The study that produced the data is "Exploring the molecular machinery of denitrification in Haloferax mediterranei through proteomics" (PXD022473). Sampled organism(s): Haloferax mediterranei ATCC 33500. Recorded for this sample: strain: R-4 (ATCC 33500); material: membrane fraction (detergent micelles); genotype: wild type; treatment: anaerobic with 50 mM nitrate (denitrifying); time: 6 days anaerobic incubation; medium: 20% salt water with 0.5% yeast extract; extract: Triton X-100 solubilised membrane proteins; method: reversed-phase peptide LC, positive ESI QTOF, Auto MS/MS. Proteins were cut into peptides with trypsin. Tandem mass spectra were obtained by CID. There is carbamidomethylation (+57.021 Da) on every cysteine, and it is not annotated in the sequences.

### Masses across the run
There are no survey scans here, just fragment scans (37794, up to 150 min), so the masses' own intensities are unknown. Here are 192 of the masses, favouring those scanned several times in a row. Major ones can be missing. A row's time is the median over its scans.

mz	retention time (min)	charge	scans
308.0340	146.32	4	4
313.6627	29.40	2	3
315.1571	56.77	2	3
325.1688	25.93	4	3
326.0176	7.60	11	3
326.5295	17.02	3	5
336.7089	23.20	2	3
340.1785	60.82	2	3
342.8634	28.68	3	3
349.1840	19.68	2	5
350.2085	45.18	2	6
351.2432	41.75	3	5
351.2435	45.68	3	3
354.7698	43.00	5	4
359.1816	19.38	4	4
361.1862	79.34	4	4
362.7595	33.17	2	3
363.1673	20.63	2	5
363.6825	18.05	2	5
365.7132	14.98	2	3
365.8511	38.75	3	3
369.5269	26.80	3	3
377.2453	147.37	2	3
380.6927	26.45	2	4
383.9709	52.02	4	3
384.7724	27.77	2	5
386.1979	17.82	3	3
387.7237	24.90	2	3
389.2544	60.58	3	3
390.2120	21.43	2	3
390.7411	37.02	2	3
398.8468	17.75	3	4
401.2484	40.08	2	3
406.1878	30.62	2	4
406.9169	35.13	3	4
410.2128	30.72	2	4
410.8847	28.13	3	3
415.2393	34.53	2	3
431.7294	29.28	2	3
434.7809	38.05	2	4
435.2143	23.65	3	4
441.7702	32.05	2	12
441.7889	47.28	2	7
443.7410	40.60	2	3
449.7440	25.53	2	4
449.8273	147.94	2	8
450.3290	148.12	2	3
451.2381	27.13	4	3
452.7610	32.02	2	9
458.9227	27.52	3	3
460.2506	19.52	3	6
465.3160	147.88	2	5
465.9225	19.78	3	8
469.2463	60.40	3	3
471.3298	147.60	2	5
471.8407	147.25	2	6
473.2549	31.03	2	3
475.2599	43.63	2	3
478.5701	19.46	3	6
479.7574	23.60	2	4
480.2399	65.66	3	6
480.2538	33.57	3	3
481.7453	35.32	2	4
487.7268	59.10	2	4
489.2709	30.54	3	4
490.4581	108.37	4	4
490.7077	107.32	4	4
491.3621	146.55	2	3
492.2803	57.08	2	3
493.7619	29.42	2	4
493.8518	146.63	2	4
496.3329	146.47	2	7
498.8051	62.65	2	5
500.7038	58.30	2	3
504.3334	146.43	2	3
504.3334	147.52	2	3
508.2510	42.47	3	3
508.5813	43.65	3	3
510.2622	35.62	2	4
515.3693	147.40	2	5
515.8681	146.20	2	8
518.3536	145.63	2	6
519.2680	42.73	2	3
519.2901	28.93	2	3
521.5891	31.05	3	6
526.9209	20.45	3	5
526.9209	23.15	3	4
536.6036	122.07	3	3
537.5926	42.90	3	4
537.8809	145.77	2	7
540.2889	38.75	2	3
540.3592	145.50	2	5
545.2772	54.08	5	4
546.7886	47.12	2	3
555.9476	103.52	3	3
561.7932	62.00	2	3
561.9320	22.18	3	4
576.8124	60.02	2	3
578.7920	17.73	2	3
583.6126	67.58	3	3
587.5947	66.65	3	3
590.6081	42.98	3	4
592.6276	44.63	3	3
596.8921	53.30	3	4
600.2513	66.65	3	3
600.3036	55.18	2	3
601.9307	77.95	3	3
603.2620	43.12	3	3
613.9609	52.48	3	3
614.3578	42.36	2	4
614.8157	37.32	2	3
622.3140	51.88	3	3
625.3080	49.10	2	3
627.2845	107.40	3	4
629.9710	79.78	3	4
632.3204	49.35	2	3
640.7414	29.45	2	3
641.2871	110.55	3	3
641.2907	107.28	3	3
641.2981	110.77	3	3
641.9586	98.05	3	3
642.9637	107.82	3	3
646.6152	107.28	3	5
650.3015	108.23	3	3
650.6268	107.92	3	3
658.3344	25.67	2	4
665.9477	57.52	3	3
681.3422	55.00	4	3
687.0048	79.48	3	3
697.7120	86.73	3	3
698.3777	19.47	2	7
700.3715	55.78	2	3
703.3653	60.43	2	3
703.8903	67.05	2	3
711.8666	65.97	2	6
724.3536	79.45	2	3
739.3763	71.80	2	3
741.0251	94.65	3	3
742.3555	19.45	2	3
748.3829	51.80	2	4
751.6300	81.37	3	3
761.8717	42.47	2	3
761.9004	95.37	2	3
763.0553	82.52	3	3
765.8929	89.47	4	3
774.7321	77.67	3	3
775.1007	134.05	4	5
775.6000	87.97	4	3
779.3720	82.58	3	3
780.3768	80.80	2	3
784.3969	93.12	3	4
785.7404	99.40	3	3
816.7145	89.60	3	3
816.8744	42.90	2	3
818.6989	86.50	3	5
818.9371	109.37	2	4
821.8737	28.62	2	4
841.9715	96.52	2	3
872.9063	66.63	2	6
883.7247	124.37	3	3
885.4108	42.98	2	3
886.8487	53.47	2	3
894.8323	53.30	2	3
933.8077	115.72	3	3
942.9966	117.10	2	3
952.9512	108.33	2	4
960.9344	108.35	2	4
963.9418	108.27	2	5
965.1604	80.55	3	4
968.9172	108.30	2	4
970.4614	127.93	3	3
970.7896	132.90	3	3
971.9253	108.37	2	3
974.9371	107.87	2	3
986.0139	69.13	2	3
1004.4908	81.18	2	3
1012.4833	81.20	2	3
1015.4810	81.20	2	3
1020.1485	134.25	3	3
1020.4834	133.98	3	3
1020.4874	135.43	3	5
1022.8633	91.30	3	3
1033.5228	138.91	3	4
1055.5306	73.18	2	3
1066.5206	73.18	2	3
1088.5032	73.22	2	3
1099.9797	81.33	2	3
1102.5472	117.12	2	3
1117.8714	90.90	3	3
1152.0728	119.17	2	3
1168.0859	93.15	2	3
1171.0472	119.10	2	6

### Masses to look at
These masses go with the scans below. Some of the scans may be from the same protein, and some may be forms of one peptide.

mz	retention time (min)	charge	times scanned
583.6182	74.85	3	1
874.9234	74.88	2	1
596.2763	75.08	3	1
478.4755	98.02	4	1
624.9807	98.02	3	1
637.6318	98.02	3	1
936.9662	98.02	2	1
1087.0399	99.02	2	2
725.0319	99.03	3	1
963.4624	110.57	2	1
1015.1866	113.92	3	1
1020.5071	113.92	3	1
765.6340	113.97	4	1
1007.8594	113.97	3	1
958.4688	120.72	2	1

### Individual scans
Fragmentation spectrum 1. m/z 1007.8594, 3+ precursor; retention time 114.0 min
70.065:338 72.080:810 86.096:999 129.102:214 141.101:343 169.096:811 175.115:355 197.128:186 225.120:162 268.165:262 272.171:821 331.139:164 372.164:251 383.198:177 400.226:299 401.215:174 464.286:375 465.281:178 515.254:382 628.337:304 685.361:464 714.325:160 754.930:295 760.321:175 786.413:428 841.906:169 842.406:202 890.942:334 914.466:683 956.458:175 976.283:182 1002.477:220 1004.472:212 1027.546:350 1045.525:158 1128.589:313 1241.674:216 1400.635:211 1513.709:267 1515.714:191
Peptide: ELEGGVEELTEVDLPAVLTIQTGINEPR
Assignment confidence: 0.99
Annotated peaks: y1 = 175.115 | y2 = 272.171 | y3 = 401.215 | y4 = 515.254 | y5 = 628.337 | y6 = 685.361 | y7 = 786.413 | y8 = 914.466 | y9 = 1027.546 | y10 = 1128.589 | y11 = 1241.674 | y14++ = 754.930 | b7 = 714.325 | b9 = 956.458 | b13 = 1400.635 | b14 = 1513.709 | y3-H2O = 383.198 | b2-H2O = 225.120 | int(PA-CO) = 141.101 | int(PA) = 169.096 | int(PAV) = 268.165 | immonium P = 70.065 | immonium V = 72.080 | immonium L/I = 86.096

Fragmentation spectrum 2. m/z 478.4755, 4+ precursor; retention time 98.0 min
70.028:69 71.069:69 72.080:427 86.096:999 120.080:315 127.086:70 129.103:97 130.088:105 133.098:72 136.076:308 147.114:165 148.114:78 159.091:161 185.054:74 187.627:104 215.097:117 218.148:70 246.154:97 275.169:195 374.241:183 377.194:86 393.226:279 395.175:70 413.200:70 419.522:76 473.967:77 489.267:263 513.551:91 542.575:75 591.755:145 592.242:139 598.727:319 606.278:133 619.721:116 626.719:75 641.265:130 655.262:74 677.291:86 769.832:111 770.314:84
Peptide: VWDDALEDVDLLDVGAK with a calcium ion in place of two protons (+37.947 Da) (unlocalised)
Assignment confidence: 0.40
Other contenders: something unlisted, 0.60
Annotated peaks: y1 = 147.114 | y2 = 218.148 | y3 = 275.169 | y4 = 374.241 | y4++ = 187.627 | y5 = 489.267 | y11++ = 606.278 | y1-H2O = 129.103 | y1-NH3 = 130.088 | precursor-H2O++++ = 473.967 | immonium V = 72.080 | immonium L/I = 86.096 | immonium W = 159.091

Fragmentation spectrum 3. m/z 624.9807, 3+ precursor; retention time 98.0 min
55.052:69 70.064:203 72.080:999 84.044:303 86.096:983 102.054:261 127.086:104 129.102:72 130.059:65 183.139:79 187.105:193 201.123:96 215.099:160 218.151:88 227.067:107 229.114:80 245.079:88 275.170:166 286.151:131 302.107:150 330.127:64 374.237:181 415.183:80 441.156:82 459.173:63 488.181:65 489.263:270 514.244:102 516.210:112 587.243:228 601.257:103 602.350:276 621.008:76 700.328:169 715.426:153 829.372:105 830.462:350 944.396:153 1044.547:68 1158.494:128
Peptide: VWDDALEDVDLLDVGAK
Assignment confidence: 0.99
Annotated peaks: y2 = 218.151 | y3 = 275.170 | y4 = 374.237 | y5 = 489.263 | y6 = 602.350 | y7 = 715.426 | y8 = 830.462 | y10 = 1044.547 | b2 = 286.151 | b4 = 516.210 | b5 = 587.243 | b6 = 700.328 | b7 = 829.372 | b8 = 944.396 | b10 = 1158.494 | y1-H2O = 129.102 | y2-NH3 = 201.123 | int(DVD) = 330.127 | int(DDAL) = 415.183 | int(EDVD) = 459.173 | immonium V = 72.080 | immonium E-H2O = 84.044 | immonium L/I = 86.096 | immonium E = 102.054

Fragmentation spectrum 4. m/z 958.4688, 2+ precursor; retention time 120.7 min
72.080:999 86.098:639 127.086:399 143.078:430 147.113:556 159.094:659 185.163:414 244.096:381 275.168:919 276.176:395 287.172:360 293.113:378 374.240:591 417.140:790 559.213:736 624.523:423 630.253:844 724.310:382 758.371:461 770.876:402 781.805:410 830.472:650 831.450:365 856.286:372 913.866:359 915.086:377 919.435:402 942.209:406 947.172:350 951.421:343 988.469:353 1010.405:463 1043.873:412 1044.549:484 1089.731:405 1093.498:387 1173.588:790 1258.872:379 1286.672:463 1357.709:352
Against scan 3, the neutral mass is about 43.00 Da heavier. Recurring here: that scan's y3, y4, y8 and y10. Shifted by that mass: scan 3's b4 to 559.213, b5 to 630.253.
Peptide: [+43.0058]-VWDDALEDVDLLDVGAK
Assignment confidence: 0.90
Annotated peaks: y1 = 147.113 | y3 = 275.168 | y4 = 374.240 | y8 = 830.472 | y10 = 1044.549 | y11 = 1173.588 | y12 = 1286.672 | y13 = 1357.709 | b1 = 143.078 | b4 = 559.213 | b5 = 630.253 | int(WDD) = 417.140 | immonium V = 72.080 | immonium L/I = 86.098 | immonium W = 159.094

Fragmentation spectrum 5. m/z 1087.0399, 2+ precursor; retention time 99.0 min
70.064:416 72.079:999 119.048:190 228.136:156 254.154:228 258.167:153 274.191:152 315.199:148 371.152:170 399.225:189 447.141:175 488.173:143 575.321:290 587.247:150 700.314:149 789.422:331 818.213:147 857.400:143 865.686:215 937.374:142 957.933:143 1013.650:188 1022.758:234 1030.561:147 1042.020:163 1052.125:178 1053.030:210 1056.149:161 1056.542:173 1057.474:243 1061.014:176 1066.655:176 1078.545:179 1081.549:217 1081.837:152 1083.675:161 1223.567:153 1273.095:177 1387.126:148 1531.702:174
Peptide: VWDDALEDVDLLDVGAK[+43.0058]TR
Assignment confidence: 0.40
Other contenders: something unlisted, 0.60
Annotated peaks: y5 = 575.321 | y7 = 789.422 | b5 = 587.247 | precursor-NH3++ = 1078.545 | int(VGA) = 228.136 | immonium V = 72.079

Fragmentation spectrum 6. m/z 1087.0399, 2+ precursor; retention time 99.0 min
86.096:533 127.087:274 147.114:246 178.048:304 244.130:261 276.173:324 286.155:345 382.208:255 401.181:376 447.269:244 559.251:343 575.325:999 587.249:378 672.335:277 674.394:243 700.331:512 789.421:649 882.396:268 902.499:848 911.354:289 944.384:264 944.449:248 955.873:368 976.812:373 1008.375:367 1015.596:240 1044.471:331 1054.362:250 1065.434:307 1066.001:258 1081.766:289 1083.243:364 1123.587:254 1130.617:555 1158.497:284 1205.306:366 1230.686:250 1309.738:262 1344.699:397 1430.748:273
Compared with scan 3, the neutral mass is about 300.14 Da heavier. Shared peaks include that scan's b2, b5, b6 and b10. Shifted by that mass: that scan's y3 to 575.325 (y5 here), y4 to 674.394 (y6 here), y5 to 789.421 (y7 here), y6 to 902.499 (y8 here), y8 to 1130.617 (y10 here).
Peptide: VWDDALEDVDLLDVGAK[+43.0058]TR
Assignment confidence: 0.90
Annotated peaks: y3 = 447.269 | y5 = 575.325 | y6 = 674.394 | y7 = 789.421 | y8 = 902.499 | y9 = 1015.596 | y10 = 1130.617 | y12 = 1344.699 | b2 = 286.155 | b3 = 401.181 | b5 = 587.249 | b6 = 700.331 | b10 = 1158.497 | a5 = 559.251 | a6 = 672.335 | immonium L/I = 86.096

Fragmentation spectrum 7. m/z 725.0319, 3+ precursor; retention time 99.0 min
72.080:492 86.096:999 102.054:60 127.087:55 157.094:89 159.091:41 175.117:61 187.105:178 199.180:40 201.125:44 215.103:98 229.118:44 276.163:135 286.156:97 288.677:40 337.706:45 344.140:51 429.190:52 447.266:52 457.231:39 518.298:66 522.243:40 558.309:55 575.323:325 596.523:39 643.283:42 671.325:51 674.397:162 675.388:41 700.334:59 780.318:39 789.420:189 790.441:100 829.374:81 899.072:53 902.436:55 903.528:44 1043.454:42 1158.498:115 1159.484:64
The same neutral mass as scan 6, at another charge and at about the same time. Recurring here: that scan's b2, b6, b10, y3, y5, y6 and y7.
Peptide: VWDDALEDVDLLDVGAK[+43.0058]TR
Assignment confidence: 0.90
Annotated peaks: y1 = 175.117 | y2 = 276.163 | y3 = 447.266 | y4 = 518.298 | y5 = 575.323 | y6 = 674.397 | y6++ = 337.706 | y7 = 789.420 | b2 = 286.156 | b6 = 700.334 | b7 = 829.374 | b9 = 1043.454 | b10 = 1158.498 | y5-NH3 = 558.309 | int(DL-CO) = 201.125 | int(DV) = 215.103 | int(DL) = 229.118 | int(LEDV) = 457.231 | immonium V = 72.080 | immonium L/I = 86.096 | immonium E = 102.054 | immonium W = 159.091

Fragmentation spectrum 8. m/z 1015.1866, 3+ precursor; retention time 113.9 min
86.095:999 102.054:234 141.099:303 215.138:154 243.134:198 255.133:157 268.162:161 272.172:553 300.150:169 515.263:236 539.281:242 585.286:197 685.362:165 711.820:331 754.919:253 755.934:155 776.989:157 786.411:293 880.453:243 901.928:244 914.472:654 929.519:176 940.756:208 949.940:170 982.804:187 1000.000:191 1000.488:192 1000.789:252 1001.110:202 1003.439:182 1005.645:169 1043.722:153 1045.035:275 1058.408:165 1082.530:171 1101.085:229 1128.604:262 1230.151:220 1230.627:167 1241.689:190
Peptide: ELEGGVEELTEVDLPAVLTIQTGINEPR + a sodium ion in place of a proton (+21.982 Da) (site open)
Assignment confidence: 0.40
Other contenders: something unlisted, 0.60
Annotated peaks: y2 = 272.172 | y4 = 515.263 | y6 = 685.362 | y7 = 786.411 | y8 = 914.472 | y10 = 1128.604 | y11 = 1241.689 | y14++ = 754.919 | y17++ = 929.519 | y20++ = 1101.085 | y22++ = 1230.151 | b2 = 243.134 | b6 = 585.286 | a1 = 102.054 | a2 = 215.138 | immonium L/I = 86.095

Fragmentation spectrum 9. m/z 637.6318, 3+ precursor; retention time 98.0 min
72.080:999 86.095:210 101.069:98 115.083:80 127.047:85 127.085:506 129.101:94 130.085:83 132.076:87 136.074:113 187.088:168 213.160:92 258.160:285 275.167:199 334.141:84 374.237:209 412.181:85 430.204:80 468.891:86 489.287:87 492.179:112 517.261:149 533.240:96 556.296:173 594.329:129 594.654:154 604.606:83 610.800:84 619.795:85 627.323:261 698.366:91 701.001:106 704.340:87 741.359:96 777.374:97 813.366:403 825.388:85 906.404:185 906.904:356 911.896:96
Peptide: VWDDALEDVDLLDVGAK plus a calcium ion in place of two protons (+37.947 Da), site not determined
Assignment confidence: 0.35
Other contenders: something unlisted, 0.65
Annotated peaks: y3 = 275.167 | y4 = 374.237 | y15++ = 813.366 | y16++ = 906.404 | y16+++ = 604.606 | y1-H2O = 129.101 | y1-NH3 = 130.085 | a2 = 258.160 | immonium V = 72.080 | immonium L/I = 86.095 | y16++ iso1 = 906.904

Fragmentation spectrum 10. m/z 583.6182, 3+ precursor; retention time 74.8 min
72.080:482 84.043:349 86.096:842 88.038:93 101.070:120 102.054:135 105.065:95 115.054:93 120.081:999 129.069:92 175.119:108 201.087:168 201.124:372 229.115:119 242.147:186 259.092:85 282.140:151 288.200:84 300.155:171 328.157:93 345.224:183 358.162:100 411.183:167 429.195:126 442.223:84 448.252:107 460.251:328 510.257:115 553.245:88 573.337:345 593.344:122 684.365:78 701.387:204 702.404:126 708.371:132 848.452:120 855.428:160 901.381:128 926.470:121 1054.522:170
Peptide: EVAEVEEDFQLDGLR
Assignment confidence: 0.99
Annotated peaks: y1 = 175.119 | y2 = 288.200 | y3 = 345.224 | y4 = 460.251 | y5 = 573.337 | y6 = 701.387 | y7 = 848.452 | b2 = 229.115 | b3 = 300.155 | b4 = 429.195 | b8 = 901.381 | y6-NH3 = 684.365 | b3-H2O = 282.140 | b4-H2O = 411.183 | b5-H2O = 510.257 | a1 = 102.054 | a2 = 201.124 | int(AE) = 201.087 | int(QL) = 242.147 | int(EE) = 259.092 | int(EVE) = 358.162 | immonium V = 72.080 | immonium E-H2O = 84.043 | immonium L/I = 86.096 | immonium D = 88.038 | immonium Q = 101.070 | immonium F = 120.081

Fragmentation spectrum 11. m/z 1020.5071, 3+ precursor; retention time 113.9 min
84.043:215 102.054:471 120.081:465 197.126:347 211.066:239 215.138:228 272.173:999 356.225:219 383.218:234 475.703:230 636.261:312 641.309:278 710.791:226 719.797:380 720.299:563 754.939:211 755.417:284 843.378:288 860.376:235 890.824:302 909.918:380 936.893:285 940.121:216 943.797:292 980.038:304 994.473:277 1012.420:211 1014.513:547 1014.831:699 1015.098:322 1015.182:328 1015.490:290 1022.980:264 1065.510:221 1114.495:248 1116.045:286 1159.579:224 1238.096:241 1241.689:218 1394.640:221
Peptide: ELEGGVEELTEVDLPAVLTIQTGINEPR + a calcium ion in place of two protons (+37.947 Da) (site open)
Assignment confidence: 0.35
Other contenders: something unlisted, 0.65
Annotated peaks: y2 = 272.173 | y11 = 1241.689 | y14++ = 754.939 | b8 = 843.378 | a1 = 102.054 | a2 = 215.138 | precursor-H2O+++ = 1014.513 | precursor-NH3+++ = 1014.831

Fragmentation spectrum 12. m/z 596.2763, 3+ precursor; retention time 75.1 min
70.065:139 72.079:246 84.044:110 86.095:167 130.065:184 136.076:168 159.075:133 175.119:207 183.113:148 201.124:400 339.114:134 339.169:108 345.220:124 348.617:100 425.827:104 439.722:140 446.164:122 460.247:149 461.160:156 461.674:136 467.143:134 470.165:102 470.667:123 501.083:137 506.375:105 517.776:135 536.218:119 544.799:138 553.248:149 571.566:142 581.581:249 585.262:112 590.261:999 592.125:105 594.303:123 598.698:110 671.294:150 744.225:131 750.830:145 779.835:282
Peptide: unknown

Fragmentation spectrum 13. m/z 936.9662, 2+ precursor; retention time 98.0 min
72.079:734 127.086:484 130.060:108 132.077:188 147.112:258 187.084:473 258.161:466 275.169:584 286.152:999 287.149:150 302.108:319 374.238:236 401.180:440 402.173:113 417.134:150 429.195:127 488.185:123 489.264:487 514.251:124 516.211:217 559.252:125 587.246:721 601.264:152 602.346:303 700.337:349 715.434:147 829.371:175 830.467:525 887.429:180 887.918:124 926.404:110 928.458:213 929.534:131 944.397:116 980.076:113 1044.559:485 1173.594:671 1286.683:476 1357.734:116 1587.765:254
Same neutral mass as scan 3, at another charge and at about the same time. Shared peaks include that scan's b8, y3, y4, y5, y6, y7, y8 and y10.
Peptide: VWDDALEDVDLLDVGAK
Assignment confidence: 0.99
Annotated peaks: y1 = 147.112 | y3 = 275.169 | y4 = 374.238 | y5 = 489.264 | y6 = 602.346 | y7 = 715.434 | y8 = 830.467 | y9 = 929.534 | y10 = 1044.559 | y11 = 1173.594 | y12 = 1286.683 | y13 = 1357.734 | y15 = 1587.765 | y16++ = 887.429 | b2 = 286.152 | b3 = 401.180 | b4 = 516.211 | b5 = 587.246 | b6 = 700.337 | b7 = 829.371 | b8 = 944.397 | b8-H2O = 926.404 | a2 = 258.161 | a5 = 559.252 | precursor-NH3++ = 928.458 | int(DALE) = 429.195 | immonium V = 72.079

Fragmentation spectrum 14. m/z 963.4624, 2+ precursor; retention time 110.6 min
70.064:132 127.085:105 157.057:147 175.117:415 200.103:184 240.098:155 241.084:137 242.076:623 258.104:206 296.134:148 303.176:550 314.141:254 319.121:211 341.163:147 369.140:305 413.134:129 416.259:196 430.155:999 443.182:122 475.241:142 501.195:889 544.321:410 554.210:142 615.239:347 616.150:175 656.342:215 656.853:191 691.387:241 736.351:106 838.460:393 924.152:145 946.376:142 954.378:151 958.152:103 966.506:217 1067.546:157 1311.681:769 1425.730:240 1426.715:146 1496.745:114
Peptide: not identified

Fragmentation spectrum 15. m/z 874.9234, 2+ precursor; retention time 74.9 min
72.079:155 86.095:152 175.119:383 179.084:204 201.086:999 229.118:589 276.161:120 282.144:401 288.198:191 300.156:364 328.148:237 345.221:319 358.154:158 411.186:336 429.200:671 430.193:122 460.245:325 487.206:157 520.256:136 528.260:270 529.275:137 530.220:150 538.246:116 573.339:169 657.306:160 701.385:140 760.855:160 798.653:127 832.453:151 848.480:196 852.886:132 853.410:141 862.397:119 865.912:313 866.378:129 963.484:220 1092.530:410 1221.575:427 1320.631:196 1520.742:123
Same neutral mass as scan 10, at another charge and at about the same time. The peaks in common include that scan's b3, b4, y1, y2, y3, y4, y5 and y6.
Peptide: EVAEVEEDFQLDGLR
Assignment confidence: 0.99
Annotated peaks: y1 = 175.119 | y2 = 288.198 | y3 = 345.221 | y4 = 460.245 | y5 = 573.339 | y6 = 701.385 | y8 = 963.484 | y9 = 1092.530 | y10 = 1221.575 | y11 = 1320.631 | y13 = 1520.742 | y13++ = 760.855 | b2 = 229.118 | b3 = 300.156 | b4 = 429.200 | b5 = 528.260 | b6 = 657.306 | y9-NH3++ = 538.246 | b3-H2O = 282.144 | b4-H2O = 411.186 | precursor-H2O++ = 865.912 | int(AE) = 201.086 | immonium V = 72.079 | immonium L/I = 86.095

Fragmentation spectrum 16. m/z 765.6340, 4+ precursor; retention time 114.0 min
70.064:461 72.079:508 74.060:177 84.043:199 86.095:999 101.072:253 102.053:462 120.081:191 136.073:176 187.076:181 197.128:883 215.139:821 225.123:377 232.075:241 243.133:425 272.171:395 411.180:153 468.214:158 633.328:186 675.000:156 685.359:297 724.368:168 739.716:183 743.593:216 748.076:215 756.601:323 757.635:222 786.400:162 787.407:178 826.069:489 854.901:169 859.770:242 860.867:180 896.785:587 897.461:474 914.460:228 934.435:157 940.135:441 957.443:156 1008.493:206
Peptide: ELEGGVEELTEVDLPAVLTIQTGINEPR plus a calcium ion in place of two protons (+37.947 Da), site not determined
Assignment confidence: 0.40
Other contenders: something unlisted, 0.60
Annotated peaks: y2 = 272.171 | y6 = 685.359 | y7 = 786.400 | y8 = 914.460 | b2 = 243.133 | b2-H2O = 225.123 | b4-H2O = 411.180 | b5-H2O = 468.214 | a1 = 102.053 | a2 = 215.139 | immonium P = 70.064 | immonium V = 72.079 | immonium T = 74.060 | immonium E-H2O = 84.043 | immonium L/I = 86.095 | immonium Q = 101.072

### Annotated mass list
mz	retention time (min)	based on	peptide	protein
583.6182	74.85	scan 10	EVAEVEEDFQLDGLR	etfB
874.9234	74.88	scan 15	EVAEVEEDFQLDGLR	etfB
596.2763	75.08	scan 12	unknown	-
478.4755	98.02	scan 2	VWDDALEDVDLLDVGAK plus a calcium ion in place of two protons (+37.947 Da), site not determined (only a guess)	etfB, if the peptide is right
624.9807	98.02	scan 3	VWDDALEDVDLLDVGAK	etfB
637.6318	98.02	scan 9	VWDDALEDVDLLDVGAK and a calcium ion in place of two protons (+37.947 Da), position not fixed by the fragments (only a guess)	etfB, if the peptide is right
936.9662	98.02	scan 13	VWDDALEDVDLLDVGAK	etfB
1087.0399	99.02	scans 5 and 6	VWDDALEDVDLLDVGAK[+43.0058]TR	etfB
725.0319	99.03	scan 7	VWDDALEDVDLLDVGAK[+43.0058]TR	etfB
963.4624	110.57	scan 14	unknown	-
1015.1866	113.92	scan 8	ELEGGVEELTEVDLPAVLTIQTGINEPR plus a sodium ion in place of a proton (+21.982 Da), site not determined (only a guess)	etfB, if the peptide is right
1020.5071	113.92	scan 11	ELEGGVEELTEVDLPAVLTIQTGINEPR with a calcium ion in place of two protons (+37.947 Da); the site is not settled (only a guess)	etfB, if the peptide is right
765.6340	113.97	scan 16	ELEGGVEELTEVDLPAVLTIQTGINEPR with a calcium ion in place of two protons (+37.947 Da); the site is not settled (only a guess)	etfB, if the peptide is right
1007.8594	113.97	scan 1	ELEGGVEELTEVDLPAVLTIQTGINEPR	etfB
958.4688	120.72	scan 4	[+43.0058]-VWDDALEDVDLLDVGAK	etfB

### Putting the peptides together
- Scans 1, 3, 4, 6, 7, 10, 13 and 15: 4 peptides of Electron transfer flavoprotein beta subunit (etfB, I3R1C0). These scans cover residues 9-23, 84-102 and 163-190 of its 264 residues. Scans 2, 5, 8, 9, 11 and 16 may belong here too.